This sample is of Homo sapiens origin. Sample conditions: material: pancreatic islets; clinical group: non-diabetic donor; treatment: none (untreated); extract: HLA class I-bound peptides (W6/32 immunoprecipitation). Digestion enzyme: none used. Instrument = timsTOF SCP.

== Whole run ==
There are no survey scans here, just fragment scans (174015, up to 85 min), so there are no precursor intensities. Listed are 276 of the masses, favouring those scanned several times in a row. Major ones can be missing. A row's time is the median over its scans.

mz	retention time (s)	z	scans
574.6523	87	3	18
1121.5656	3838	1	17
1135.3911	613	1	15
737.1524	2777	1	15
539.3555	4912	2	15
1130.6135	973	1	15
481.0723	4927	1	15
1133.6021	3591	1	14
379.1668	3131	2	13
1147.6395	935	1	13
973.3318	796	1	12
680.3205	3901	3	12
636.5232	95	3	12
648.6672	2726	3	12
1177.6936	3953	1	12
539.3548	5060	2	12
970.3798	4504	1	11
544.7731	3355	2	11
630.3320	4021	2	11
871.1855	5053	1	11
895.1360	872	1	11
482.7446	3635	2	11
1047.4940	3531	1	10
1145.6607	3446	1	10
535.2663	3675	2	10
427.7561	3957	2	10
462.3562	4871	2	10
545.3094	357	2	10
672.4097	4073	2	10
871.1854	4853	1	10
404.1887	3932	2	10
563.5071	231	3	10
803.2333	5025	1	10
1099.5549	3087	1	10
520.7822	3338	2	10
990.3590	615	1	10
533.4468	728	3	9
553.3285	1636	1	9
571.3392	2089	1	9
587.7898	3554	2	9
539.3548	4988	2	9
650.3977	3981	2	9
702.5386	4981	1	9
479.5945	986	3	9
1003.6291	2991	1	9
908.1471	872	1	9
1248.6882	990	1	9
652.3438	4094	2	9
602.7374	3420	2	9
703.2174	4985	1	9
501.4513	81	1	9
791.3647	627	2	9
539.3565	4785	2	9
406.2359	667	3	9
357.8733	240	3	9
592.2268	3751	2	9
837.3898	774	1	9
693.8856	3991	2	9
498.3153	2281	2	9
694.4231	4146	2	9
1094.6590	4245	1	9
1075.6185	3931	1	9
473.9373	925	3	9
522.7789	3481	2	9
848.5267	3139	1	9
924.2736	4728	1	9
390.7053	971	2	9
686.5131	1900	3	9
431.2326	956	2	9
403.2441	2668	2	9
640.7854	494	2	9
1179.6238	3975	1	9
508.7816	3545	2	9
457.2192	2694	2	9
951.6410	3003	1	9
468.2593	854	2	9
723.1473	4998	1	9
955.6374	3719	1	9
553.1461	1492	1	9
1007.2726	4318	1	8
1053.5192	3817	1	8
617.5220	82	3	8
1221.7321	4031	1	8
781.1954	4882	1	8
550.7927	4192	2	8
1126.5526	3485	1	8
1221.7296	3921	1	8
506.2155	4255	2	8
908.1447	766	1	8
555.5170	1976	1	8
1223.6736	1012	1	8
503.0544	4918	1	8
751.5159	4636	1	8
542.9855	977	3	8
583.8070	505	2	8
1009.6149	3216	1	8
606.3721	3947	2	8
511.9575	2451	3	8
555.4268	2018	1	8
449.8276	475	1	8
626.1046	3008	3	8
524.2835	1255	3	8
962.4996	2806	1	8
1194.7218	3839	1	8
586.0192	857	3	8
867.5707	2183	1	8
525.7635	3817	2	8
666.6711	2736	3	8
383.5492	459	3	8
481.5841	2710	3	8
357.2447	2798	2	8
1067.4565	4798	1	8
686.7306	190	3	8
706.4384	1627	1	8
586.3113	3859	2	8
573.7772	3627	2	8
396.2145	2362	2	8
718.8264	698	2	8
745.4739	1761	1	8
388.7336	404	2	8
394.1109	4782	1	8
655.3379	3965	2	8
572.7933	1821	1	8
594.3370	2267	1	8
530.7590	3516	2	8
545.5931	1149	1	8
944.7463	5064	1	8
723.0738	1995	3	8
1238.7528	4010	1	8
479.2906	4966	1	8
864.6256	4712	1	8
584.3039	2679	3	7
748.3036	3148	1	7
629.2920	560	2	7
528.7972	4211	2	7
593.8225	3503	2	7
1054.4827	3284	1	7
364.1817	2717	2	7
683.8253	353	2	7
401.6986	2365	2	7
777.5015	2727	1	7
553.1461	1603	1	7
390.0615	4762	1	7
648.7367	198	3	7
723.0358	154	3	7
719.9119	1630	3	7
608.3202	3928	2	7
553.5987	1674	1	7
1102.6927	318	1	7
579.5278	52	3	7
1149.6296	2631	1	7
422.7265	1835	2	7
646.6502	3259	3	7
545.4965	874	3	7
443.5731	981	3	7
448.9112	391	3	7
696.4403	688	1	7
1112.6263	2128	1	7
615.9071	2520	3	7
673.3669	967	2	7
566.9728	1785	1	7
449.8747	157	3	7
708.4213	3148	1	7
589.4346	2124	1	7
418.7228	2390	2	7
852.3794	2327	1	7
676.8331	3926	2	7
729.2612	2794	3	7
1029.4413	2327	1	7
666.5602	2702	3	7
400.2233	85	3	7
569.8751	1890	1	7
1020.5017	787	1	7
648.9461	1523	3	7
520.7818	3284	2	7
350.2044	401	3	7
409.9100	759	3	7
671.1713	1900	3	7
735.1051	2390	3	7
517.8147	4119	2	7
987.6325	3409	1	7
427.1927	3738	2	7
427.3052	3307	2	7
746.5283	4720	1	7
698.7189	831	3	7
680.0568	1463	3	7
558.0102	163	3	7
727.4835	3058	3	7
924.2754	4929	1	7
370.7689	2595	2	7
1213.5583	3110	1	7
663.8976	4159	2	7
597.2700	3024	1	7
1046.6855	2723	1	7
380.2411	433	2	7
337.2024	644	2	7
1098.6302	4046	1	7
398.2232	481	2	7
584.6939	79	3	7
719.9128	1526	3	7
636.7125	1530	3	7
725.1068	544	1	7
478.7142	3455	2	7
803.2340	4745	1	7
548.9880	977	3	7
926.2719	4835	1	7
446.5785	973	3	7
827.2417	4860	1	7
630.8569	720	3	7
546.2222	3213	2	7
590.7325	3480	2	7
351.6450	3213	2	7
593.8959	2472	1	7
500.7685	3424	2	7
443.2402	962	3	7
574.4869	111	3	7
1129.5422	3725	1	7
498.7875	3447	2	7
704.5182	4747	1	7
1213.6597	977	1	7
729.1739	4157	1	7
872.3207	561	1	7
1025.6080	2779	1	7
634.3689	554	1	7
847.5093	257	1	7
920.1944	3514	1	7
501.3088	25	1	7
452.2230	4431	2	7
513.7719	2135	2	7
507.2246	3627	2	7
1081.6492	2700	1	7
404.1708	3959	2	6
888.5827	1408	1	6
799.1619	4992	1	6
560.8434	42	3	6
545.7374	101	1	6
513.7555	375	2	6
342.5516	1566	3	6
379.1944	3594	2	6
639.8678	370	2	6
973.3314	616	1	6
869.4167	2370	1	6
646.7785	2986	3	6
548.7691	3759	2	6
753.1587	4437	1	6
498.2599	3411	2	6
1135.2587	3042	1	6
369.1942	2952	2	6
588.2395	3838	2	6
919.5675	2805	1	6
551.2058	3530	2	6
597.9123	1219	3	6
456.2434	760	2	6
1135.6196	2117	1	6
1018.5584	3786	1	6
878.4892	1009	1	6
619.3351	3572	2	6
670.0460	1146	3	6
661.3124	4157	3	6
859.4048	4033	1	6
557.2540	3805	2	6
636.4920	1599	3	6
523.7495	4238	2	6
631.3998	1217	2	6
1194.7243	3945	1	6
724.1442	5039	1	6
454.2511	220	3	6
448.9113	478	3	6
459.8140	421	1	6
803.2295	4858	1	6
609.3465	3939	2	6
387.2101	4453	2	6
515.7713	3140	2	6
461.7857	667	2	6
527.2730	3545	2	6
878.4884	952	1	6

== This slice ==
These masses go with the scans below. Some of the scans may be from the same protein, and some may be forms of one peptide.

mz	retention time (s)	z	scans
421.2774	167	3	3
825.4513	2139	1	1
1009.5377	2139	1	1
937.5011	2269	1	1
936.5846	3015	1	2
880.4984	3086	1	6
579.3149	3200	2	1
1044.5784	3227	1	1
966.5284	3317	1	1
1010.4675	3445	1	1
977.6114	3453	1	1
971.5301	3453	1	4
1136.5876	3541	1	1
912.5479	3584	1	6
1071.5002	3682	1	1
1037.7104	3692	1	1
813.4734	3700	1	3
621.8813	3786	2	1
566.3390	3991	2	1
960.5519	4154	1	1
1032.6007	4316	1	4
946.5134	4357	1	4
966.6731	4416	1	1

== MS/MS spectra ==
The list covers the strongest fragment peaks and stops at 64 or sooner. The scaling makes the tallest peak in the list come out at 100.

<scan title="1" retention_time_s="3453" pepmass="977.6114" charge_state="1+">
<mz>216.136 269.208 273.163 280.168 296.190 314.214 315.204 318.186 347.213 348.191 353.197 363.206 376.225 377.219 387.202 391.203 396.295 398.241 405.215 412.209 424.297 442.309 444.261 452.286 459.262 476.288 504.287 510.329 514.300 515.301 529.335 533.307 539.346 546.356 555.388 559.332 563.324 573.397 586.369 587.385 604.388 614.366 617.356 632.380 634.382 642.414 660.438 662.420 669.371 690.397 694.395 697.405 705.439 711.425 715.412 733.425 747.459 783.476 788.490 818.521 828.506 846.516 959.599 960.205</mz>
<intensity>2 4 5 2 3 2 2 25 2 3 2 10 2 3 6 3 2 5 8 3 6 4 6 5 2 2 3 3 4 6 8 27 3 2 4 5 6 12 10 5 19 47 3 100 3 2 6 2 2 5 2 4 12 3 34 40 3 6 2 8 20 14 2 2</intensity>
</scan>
Sequence: GLFSKVTLI (high, 99%)
What each peak is: y5 573.397, y6 660.438, b3 318.186, b4 405.215, b5 533.307, b6 632.380, b7 733.425, b8 846.516, y5-H2O 555.388, y6-H2O 642.414, b4-H2O 387.202, b5-H2O 515.301, b6-H2O 614.366, b7-H2O 715.412, b8-H2O 828.506, a4 377.219, a6 604.388, a7 705.439, a8 818.521, precursor-H2O 959.599, int SK 216.136, int VTL 314.214, int SKV 315.204, int LFS 348.191, int FSK 363.206, int KVTL 442.309, int LFSK 476.288

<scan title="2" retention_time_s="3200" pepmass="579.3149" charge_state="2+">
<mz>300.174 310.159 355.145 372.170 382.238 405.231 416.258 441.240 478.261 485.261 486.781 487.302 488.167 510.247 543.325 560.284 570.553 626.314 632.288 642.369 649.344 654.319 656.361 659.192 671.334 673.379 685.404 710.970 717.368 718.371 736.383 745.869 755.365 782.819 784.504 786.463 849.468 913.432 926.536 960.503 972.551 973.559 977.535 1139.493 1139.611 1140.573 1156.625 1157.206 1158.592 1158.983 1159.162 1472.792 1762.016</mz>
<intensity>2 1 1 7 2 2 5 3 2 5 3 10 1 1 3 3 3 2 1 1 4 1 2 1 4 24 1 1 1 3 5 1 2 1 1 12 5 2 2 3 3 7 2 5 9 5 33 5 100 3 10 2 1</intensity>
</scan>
Sequence: GQWLWAQRL (high, 99%)
What each peak is: y3 416.258, y4 487.302, y5 673.379, y6 786.463, y7 972.551, y7++ 486.781, b3 372.170, b4 485.261, b5 671.334, y5-NH3 656.361, y7-NH3++ 478.261, b3-NH3 355.145, b5-NH3 654.319

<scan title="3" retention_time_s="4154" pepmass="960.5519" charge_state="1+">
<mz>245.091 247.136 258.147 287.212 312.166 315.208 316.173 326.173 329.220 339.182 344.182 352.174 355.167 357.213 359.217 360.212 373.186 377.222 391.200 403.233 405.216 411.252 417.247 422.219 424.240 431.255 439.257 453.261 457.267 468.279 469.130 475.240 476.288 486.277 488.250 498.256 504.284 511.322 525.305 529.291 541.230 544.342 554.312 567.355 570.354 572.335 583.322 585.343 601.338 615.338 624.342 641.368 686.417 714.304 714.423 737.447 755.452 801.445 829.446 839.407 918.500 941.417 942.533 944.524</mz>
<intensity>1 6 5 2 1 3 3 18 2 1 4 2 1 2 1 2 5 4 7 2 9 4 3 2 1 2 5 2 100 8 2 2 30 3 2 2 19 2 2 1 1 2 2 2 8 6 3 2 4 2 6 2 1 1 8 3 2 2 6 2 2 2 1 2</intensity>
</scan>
Sequence: FVSGLPLDI (fairly high, 95%)
What each peak is: y3 360.212, y4 457.267, y5 570.354, b4 391.200, b5 504.284, b6 601.338, b7 714.423, b8 829.446, y4-H2O 439.257, b4-H2O 373.186, b5-H2O 486.277, b6-H2O 583.322, a5 476.288, a7 686.417, a8 801.445, precursor-H2O 942.533, int SGL 258.147, int PLD 326.173, int VSGL 357.213

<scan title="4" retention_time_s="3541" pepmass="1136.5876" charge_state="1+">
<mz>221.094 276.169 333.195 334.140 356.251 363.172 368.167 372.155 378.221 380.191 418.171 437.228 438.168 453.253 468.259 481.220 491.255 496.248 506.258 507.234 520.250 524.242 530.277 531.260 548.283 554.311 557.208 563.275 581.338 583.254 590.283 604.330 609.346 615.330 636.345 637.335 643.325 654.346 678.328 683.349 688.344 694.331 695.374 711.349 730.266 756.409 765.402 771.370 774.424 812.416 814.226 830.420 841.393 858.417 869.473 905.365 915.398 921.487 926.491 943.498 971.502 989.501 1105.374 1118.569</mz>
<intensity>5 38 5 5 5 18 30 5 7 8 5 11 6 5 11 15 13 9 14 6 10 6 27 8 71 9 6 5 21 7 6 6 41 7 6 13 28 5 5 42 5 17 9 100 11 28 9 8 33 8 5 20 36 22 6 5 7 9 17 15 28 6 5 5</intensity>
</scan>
Sequence: SQFKGYFIF (high, 99%)
What each peak is: y6 774.424, y7 921.487, b3 363.172, b4 491.255, b5 548.283, b6 711.349, b7 858.417, b8 971.502, b5-H2O 530.277, b5-NH3 531.260, b6-NH3 694.331, b7-NH3 841.393, a6 683.349, a7 830.420, a8 943.498, precursor-H2O 1118.569, int GY 221.094, int FK 276.169, int FKG 333.195, int GYF 368.167

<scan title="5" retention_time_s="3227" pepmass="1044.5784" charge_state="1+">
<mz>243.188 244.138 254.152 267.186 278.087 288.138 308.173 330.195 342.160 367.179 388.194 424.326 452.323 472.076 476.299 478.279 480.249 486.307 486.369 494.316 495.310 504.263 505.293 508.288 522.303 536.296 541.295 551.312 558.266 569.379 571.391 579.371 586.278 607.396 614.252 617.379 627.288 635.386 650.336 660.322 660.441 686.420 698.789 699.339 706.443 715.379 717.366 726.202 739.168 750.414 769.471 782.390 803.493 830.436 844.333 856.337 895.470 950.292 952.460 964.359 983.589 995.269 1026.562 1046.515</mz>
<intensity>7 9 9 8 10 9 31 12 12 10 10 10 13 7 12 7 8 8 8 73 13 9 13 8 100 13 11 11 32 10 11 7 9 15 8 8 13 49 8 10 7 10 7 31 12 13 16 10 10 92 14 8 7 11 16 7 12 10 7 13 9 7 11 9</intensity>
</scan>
Sequence: TLLGHLDYI (high, 99%)
What each peak is: y6 717.366, y7 830.436, b5 522.303, b6 635.386, b7 750.414, y6-H2O 699.339, b6-H2O 617.379, b8-H2O 895.470, a6 607.396, precursor-H2O 1026.562, int LGH 308.173

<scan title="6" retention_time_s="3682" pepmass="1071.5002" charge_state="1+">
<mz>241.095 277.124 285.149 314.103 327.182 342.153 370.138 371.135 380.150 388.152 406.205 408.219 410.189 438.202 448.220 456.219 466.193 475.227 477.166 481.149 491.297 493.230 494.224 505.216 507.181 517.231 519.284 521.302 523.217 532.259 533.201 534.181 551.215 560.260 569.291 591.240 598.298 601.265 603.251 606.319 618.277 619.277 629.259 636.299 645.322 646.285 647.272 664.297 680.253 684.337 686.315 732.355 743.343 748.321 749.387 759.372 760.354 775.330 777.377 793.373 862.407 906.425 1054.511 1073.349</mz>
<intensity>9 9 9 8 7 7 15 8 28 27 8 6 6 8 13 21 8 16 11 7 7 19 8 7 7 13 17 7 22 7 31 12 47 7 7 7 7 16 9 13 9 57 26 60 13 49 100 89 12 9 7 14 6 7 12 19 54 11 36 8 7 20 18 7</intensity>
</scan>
Sequence: GNSEYLIEF (high, 99%)
What each peak is: y3 408.219, y4 521.302, b4 388.152, b5 551.215, b6 664.297, b7 777.377, b8 906.425, y2-H2O 277.124, b4-H2O 370.138, b5-H2O 533.201, b5-NH3 534.181, b6-H2O 646.285, b6-NH3 647.272, b7-H2O 759.372, b7-NH3 760.354, a5 523.217, a6 636.299, a7 749.387, precursor-NH3 1054.511, int SEY 380.150, int EYL 406.205, int SEYL 493.230, int EYLI 519.284, b4-H2O M+1 371.135

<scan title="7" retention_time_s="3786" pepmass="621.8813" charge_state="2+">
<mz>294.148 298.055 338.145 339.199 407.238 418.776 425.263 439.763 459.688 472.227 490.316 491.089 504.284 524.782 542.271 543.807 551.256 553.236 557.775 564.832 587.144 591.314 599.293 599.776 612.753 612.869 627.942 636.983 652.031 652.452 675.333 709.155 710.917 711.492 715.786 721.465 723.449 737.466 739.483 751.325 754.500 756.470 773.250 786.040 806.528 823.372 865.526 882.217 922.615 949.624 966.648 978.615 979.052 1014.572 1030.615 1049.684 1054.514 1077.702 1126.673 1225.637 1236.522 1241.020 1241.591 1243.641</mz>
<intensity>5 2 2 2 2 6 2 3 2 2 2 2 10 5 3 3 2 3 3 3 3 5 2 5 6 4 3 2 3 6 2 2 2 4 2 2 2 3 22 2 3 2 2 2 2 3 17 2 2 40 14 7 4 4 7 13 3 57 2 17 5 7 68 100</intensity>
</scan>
Sequence: VIGLRISPLQF (high, 99%)
What each peak is: y2 294.148, y3 407.238, y4 504.284, y5 591.314, y9 1030.615, b6 652.452, b7 739.483, b8++ 418.776, b9 949.624, b10 1077.702, y10-NH3 1126.673, b7-H2O 721.465, a7 711.492, a10 1049.684, precursor-H2O++ 612.869

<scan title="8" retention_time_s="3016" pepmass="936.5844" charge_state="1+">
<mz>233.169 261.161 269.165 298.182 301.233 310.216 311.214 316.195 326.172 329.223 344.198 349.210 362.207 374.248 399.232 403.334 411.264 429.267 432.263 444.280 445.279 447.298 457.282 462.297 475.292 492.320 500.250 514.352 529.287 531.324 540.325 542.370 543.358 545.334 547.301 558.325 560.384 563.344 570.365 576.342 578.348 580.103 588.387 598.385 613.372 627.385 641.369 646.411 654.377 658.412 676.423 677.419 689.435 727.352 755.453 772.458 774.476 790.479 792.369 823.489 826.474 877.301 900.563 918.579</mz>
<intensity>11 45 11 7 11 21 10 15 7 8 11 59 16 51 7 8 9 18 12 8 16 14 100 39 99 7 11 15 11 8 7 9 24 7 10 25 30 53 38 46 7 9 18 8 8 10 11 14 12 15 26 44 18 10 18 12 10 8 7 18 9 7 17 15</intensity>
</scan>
Sequence: LFLTLTTK (medium, 70%); or LFLTLTKT (very low, 30%)
What each peak is under the best match: y3 349.210, y4 462.297, y5 563.344, y6 676.423, y7 823.489, b2 261.161, b3 374.248, b4 475.292, b5 588.387, b6 689.435, b7 790.479, y4-H2O 444.280, y4-NH3 445.279, y5-H2O 545.334, y6-H2O 658.412, b4-H2O 457.282, b5-H2O 570.365, b7-H2O 772.458, a2 233.169, a4 447.298, a5 560.384, precursor-H2O 918.579, int FLT-H2O 344.198, int FLT 362.207, int LTLT 429.267

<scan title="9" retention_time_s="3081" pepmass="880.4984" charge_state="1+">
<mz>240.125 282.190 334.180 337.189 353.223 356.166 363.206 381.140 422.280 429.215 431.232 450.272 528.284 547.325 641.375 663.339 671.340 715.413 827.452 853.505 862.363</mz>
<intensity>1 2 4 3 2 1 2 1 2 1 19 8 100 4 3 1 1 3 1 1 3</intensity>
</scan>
Sequence: APALPPPAF (high, 99%)
What each peak is: y3 334.180, y4 431.232, y5 528.284, y6 641.375, b4 353.223, b5 450.272, b6 547.325, b8 715.413, a5 422.280, int PPPA 363.206

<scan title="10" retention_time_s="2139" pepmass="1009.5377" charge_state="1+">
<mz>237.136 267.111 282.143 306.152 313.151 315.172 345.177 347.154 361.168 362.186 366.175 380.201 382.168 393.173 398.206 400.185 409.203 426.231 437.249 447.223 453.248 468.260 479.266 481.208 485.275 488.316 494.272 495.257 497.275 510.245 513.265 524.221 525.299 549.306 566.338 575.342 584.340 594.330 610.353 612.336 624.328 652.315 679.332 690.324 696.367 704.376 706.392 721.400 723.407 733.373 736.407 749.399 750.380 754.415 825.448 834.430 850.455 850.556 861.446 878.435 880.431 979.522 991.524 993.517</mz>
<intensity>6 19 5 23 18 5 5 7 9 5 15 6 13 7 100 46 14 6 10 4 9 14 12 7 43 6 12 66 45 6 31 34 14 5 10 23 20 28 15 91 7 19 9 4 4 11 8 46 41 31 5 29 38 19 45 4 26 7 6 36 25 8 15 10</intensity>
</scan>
Sequence: SPAGSIVHEL (high, 99%)
What each peak is: y3 398.206, y4 497.275, y5 610.353, y7 754.415, y8 825.448, b4 313.151, b5 400.185, b6 513.265, b7 612.336, b8 749.399, b9 878.435, y4-H2O 479.266, y7-H2O 736.407, b5-H2O 382.168, b6-H2O 495.257, b7-H2O 594.330, a6 485.275, a7 584.340, a8 721.400, a9 850.455, precursor-H2O 991.524, int VH 237.136, int HE 267.111, int VHE 366.175, int PAGSI 426.231, int SIVH 437.249, int PAGSIV 525.299

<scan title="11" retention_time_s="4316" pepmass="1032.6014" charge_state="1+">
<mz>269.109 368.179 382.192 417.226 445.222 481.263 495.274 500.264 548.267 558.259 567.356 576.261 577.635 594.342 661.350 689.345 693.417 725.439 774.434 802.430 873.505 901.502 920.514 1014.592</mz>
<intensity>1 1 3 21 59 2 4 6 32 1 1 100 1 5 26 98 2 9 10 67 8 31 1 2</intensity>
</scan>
Sequence: (pyro)-QPVHMILVL (high, 99%)
What each peak is: y6 725.439, b4 445.222, b5 576.261, b6 689.345, b7 802.430, b8 901.502, a4 417.226, a5 548.267, a6 661.350, a7 774.434, a8 873.505, precursor-H2O 1014.592, int HM 269.109, int VHM 368.179, int HMI 382.192, int VHMI 481.263, int HMIL 495.274

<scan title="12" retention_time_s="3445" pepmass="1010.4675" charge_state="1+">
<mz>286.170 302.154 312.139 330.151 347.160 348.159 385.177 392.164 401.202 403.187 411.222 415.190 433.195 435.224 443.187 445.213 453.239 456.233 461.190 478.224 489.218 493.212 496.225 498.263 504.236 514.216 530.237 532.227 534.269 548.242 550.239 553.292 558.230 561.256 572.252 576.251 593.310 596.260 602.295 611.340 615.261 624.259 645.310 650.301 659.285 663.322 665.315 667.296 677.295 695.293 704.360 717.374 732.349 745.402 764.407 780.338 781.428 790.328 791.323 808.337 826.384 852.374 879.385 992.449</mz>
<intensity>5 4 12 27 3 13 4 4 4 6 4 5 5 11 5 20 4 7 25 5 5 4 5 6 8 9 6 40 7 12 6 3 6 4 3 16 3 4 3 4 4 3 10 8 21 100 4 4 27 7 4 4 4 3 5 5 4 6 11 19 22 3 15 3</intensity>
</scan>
Sequence: SPYPMTMAL (high, 99%)
What each peak is: y4 435.224, y6 663.322, y7 826.384, b3 348.159, b4 445.213, b5 576.251, b6 677.295, b7 808.337, b8 879.385, y6-H2O 645.310, b5-H2O 558.230, b6-H2O 659.285, b7-H2O 790.328, a7 780.338, precursor-H2O 992.449, int PMT-H2O 312.139, int PMT 330.151, int YPM 392.164, int PMTM 461.190, int PYPM 489.218, int YPMT 493.212, int PMTMA 532.227

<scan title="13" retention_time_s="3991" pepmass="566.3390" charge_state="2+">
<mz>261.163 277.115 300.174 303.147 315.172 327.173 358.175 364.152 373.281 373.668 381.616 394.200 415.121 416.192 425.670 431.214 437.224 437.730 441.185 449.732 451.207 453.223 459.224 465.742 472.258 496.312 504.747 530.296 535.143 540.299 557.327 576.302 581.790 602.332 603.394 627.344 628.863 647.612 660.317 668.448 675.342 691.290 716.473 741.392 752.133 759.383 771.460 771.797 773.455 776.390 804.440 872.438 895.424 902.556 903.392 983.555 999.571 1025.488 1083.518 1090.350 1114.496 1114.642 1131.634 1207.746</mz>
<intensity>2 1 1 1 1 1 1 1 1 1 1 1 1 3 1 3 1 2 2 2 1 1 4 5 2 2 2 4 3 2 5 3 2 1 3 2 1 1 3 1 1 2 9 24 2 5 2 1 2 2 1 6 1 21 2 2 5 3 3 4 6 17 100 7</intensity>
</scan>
Sequence: TQWLMVLKI (high, 99%)
What each peak is: y3 373.281, y5 603.394, y6 716.473, y7 902.556, b3 416.192, b5 660.317, b6 759.383, precursor-H2O++ 557.327, int WLM 431.214

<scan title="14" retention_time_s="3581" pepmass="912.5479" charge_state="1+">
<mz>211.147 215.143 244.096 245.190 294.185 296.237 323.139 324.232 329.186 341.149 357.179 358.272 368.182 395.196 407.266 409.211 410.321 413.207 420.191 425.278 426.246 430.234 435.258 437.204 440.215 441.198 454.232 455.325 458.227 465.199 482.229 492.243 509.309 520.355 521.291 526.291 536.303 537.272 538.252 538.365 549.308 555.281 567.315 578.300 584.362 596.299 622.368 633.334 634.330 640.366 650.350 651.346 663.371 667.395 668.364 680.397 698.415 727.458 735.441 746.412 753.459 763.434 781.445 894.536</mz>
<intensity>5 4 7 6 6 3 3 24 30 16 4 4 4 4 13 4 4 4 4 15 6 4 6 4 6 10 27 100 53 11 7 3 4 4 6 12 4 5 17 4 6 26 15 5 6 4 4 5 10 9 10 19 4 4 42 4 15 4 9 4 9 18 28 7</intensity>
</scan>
Sequence: TINEPILL (high, 99%)
What each peak is: y2 245.190, y3 358.272, y4 455.325, y5 584.362, y6 698.415, b2 215.143, b3 329.186, b4 458.227, b5 555.281, b6 668.364, b7 781.445, y6-H2O 680.397, b4-H2O 440.215, b4-NH3 441.198, b5-H2O 537.272, b5-NH3 538.252, b6-H2O 650.350, b6-NH3 651.346, b7-H2O 763.434, a4 430.234, a6 640.366, a7 753.459, precursor-H2O 894.536, int PI 211.147, int NE 244.096, int NEP-H2O 323.139, int PIL 324.232, int NEP 341.149, int INE 357.179, int INEP 454.232

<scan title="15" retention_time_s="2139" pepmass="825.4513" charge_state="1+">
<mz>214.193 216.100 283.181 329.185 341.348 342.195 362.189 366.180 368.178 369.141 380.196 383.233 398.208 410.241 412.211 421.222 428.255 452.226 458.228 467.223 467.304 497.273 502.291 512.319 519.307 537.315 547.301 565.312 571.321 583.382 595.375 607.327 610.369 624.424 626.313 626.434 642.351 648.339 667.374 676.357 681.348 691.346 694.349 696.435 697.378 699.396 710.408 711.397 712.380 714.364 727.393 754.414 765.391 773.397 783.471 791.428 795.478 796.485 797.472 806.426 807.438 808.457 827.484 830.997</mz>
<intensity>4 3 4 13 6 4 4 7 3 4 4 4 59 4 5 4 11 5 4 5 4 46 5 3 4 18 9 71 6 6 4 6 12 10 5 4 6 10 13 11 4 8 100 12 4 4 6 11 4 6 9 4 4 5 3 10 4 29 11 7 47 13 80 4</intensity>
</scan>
Compared with scan 10, this peptide measures about 184.09 Da lighter. Recurring here: scan 10's y3, y4 and y7. Moved by the same mass: that scan's b5 to 216.100 (b3 here), b6 to 329.185 (b4 here), b7 to 428.255 (b5 here), b8 to 565.312 (b6 here), b9 to 694.349 (b7 here).
Sequence: AGSIVHEL (fairly high, 95%)
What each peak is: y3 398.208, y4 497.273, y5 610.369, y6 697.378, y7 754.414, b3 216.100, b4 329.185, b5 428.255, b6 565.312, b7 694.349, y3-H2O 380.196, b5-H2O 410.241, b6-H2O 547.301, b7-H2O 676.357, a6 537.315, precursor-H2O 807.438, int VHE 366.180

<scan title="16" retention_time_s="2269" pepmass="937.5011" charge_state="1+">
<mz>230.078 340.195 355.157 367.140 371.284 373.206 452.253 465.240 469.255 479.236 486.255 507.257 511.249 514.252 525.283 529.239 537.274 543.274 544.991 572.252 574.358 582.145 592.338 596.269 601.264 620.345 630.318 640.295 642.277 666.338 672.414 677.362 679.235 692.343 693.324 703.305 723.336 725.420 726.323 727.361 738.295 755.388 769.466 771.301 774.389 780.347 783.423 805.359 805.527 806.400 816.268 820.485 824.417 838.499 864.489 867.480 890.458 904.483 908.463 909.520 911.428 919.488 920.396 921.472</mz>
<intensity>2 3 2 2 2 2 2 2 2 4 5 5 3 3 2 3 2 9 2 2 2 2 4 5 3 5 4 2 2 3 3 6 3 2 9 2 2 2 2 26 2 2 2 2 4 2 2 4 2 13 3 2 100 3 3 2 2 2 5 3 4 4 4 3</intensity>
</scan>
Sequence: IPPSGPAGEL (high, 99%)
What each peak is: y5 486.255, y6 543.274, y7 630.318, y8 727.361, y9 824.417, b5 452.253, b7 620.345, b8 677.362, b9 806.400, y6-H2O 525.283, a7 592.338, precursor-H2O 919.488, int PAGE 355.157, int PPSGPA 507.257

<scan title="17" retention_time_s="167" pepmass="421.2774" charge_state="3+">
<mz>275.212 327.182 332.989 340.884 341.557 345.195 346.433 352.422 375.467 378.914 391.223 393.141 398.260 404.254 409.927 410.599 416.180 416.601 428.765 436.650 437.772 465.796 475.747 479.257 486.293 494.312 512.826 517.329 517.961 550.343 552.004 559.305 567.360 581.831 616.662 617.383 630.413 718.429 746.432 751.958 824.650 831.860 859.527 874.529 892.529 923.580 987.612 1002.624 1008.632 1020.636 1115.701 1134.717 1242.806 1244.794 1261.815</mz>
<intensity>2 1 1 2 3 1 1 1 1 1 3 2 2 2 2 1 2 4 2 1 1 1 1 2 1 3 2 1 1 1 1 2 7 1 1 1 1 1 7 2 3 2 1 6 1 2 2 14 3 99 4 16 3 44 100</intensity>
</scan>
Sequence: KLPHRLIEKK (high, 99%)
What each peak is: y2 275.212, y3 404.254, y4 517.329, y5 630.413, y7 923.580, y8 1020.636, y8+++ 340.884, y9++ 567.360, b8 987.612, b8++ 494.312, b9 1115.701, y8-H2O 1002.624, precursor 1261.815, int PHR 391.223, int PHRLI 617.383, int PHRLIE 746.432

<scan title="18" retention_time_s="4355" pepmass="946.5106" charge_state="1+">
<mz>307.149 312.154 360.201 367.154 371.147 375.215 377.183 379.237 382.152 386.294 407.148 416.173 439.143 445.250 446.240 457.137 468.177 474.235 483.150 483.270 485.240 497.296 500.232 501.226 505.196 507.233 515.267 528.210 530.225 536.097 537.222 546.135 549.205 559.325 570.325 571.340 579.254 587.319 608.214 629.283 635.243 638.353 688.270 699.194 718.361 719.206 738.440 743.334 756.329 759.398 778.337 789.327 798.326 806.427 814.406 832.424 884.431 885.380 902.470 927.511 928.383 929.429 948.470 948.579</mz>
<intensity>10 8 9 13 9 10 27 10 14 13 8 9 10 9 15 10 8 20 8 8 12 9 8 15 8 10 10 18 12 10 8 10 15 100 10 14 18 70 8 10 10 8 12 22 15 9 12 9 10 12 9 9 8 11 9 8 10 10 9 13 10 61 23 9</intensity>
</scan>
Sequence: (pyro)-QPPAPIMPL (high, 99%)
What each peak is: y3 360.201, y5 570.325, b4 377.183, b5 474.235, b6 587.319, b7 718.361, a5 446.240, a6 559.325

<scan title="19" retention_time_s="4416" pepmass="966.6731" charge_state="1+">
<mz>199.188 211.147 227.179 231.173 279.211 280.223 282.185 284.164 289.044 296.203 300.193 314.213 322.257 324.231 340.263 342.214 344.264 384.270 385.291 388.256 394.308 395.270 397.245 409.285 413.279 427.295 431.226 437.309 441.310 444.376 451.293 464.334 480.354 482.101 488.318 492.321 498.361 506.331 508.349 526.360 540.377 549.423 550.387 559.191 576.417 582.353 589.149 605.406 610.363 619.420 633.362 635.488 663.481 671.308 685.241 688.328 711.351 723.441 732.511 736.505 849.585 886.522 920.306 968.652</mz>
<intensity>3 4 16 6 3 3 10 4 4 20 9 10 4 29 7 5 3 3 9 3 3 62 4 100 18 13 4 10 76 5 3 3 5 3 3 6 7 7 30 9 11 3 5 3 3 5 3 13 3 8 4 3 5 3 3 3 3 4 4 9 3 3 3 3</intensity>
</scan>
Sequence: ILLSVPLLV (high, 99%)
What each peak is: y2 231.173, y3 344.264, y4 441.310, y5 540.377, b2 227.179, b3 340.263, b4 427.295, b5 526.360, b7 736.505, b8 849.585, b4-H2O 409.285, b5-H2O 508.349, b6-H2O 605.406, a2 199.188, int PL 211.147, int LSV-H2O 282.185, int SVP 284.164, int LLS-H2O 296.203, int LSV 300.193, int LLS 314.213, int PLL 324.231, int LSVP 397.245, int LLSV 413.279

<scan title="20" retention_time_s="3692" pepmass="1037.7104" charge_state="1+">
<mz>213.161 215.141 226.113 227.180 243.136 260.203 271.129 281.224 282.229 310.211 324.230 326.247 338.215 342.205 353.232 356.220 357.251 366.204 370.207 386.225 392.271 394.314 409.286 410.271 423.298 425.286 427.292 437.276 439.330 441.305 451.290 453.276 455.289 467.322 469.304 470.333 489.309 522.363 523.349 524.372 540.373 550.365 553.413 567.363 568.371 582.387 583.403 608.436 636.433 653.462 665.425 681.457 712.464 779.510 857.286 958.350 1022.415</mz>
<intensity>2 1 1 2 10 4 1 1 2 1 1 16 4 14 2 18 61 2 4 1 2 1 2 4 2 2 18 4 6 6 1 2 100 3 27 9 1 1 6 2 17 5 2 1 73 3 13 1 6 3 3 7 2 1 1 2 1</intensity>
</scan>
Sequence: IVLELIPLK (high, 99%)
What each peak is: y2 260.203, y3 357.251, y4 470.333, y6 712.464, b2 213.161, b3 326.247, b4 455.289, b5 568.371, b6 681.457, b4-H2O 437.276, b5-H2O 550.365, a4 427.292, a5 540.373, a6 653.462, int LE-CO 215.141, int LI 227.180, int LE 243.136, int LIP 324.230, int LEL-H2O 338.215, int VLE 342.205, int LEL 356.220, int ELIP 453.276, int LELI 469.304

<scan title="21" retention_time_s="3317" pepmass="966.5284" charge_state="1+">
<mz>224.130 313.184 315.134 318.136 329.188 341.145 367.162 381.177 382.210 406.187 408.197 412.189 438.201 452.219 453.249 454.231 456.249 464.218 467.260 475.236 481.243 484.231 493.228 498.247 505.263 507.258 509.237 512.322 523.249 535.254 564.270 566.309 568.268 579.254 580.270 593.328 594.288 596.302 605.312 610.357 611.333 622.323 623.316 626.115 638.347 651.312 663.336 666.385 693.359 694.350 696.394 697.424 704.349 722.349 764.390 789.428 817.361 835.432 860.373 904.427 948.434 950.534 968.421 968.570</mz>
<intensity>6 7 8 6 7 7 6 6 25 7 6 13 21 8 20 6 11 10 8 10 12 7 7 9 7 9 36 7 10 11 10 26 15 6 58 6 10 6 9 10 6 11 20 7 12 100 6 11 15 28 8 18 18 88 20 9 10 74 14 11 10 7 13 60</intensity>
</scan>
Sequence: GPDPAAAAALL (high, 99%)
What each peak is: y8 697.424, b4 367.162, b5 438.201, b6 509.237, b7 580.270, b8 651.312, b9 722.349, b10 835.432, a6 481.243, a8 623.316, a9 694.350, int PDPA 381.177, int PAAAA 382.210, int PDPAA 452.219, int PAAAAA 453.249, int PDPAAA 523.249

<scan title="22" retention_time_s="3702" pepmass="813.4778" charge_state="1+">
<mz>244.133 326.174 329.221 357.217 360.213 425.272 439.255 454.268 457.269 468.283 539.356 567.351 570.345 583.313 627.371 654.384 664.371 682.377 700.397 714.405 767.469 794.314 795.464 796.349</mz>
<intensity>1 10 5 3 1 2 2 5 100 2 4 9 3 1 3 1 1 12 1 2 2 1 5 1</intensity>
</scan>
Against scan 3, this peptide measures about 147.07 Da lighter. Recurring here: that scan's y3, y4 and y5. Moved by the same mass: that scan's b4 to 244.133 (b3 here), b5 to 357.217 (b4 here), b6 to 454.268 (b5 here), b7 to 567.351 (b6 here), b8 to 682.377 (b7 here).
Sequence: VSGLPLDI (high, 98%)
What each peak is: y3 360.213, y4 457.269, y5 570.345, y6 627.371, y7 714.405, b3 244.133, b4 357.217, b5 454.268, b6 567.351, b7 682.377, y4-H2O 439.255, b7-H2O 664.371, a4 329.221, a6 539.356, a7 654.384, precursor-H2O 795.464, int PLD 326.174

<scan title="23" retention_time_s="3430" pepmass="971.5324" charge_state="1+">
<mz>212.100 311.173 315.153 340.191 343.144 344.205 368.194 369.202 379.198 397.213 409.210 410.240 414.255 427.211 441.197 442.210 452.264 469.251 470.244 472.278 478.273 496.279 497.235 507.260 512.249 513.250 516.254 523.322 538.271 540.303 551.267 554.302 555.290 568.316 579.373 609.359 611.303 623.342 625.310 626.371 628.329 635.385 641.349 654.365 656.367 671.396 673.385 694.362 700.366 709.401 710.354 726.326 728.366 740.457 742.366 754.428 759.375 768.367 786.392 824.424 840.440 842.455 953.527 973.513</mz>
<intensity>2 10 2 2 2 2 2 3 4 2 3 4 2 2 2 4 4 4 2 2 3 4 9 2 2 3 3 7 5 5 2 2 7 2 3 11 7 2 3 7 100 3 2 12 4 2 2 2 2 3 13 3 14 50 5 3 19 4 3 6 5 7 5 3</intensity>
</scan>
Sequence: VLMPNVGEI (high, 99%)
What each peak is: y6 628.329, y7 759.375, b3 344.205, b5 555.290, b6 654.365, b8 840.440, y5-H2O 513.250, y6-NH3 611.303, y7-NH3 742.366, b5-NH3 538.271, b7-NH3 694.362, a6 626.371, precursor-H2O 953.527, int PN 212.100, int PNV 311.173, int MPN 343.144, int PNVG 368.194, int MPNV 442.210, int PNVGE 497.235

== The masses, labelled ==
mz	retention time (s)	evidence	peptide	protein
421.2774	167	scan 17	KLPHRLIEKK	BHLHE41 (or a close relative)
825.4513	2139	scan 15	AGSIVHEL	NARS1
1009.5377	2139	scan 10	SPAGSIVHEL	NARS1
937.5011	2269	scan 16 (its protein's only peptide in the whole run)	IPPSGPAGEL	NUCB2 (rests on one peptide)
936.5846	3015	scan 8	LFLTLTTK (uncertain)	MT-CO2, if the peptide is right
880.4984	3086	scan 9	APALPPPAF	RBPMS
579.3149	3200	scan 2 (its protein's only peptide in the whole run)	GQWLWAQRL	IRF3 (rests on one peptide)
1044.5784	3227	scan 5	TLLGHLDYI	COPA
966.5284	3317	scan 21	GPDPAAAAALL	BHLHE41
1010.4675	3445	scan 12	SPYPMTMAL	ATP2A2
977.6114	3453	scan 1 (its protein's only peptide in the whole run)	GLFSKVTLI	HTATIP2 (rests on one peptide)
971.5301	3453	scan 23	VLMPNVGEI	NARS1
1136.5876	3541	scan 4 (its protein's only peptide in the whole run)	SQFKGYFIF	PPP4R2 (rests on one peptide)
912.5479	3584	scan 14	TINEPILL	NARS1
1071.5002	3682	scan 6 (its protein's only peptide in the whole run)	GNSEYLIEF	CGNL1 (rests on one peptide)
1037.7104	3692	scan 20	IVLELIPLK	MT-CO2
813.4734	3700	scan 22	VSGLPLDI	RBPMS
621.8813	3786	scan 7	VIGLRISPLQF	COPA
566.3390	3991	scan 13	TQWLMVLKI	ATP2A2 (or a close relative)
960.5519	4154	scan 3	FVSGLPLDI	RBPMS
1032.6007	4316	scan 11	(pyro)-QPVHMILVL	COPA
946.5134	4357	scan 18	(pyro)-QPPAPIMPL	COPA
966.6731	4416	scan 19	ILLSVPLLV	COPA

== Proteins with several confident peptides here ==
- Scans 3, 9 and 22: 3 peptides of RNA-binding protein with multiple splicing (RBPMS, Q93062). These scans cover residues 27-35 and 159-167 of its 196 residues.
- Scans 5, 7, 11, 18 and 19: 5 peptides of Coatomer subunit alpha (COPA, P53621). These scans cover residues 88-96, 796-804, 1032-1040, 1097-1105 and 1213-1223 of its 1224 residues.
- Scans 10, 14, 15 and 23: 4 peptides of Asparagine--tRNA ligase, cytoplasmic (NARS1, O43776). These scans cover residues 368-377, 430-437 and 464-472 of its 548 residues.
- Scans 12 and 13: 2 peptides of Sarcoplasmic/endoplasmic reticulum calcium ATPase 2 (ATP2A2, P16615). These scans cover residues 892-900 and 964-972 of its 1042 residues. 1 of the peptides could also come from a close relative.
- Scans 17 and 21: 2 peptides of Class E basic helix-loop-helix protein 41 (BHLHE41, Q9C0J9). These scans cover residues 46-55 and 306-316 of its 482 residues. 1 of the peptides could also come from a close relative.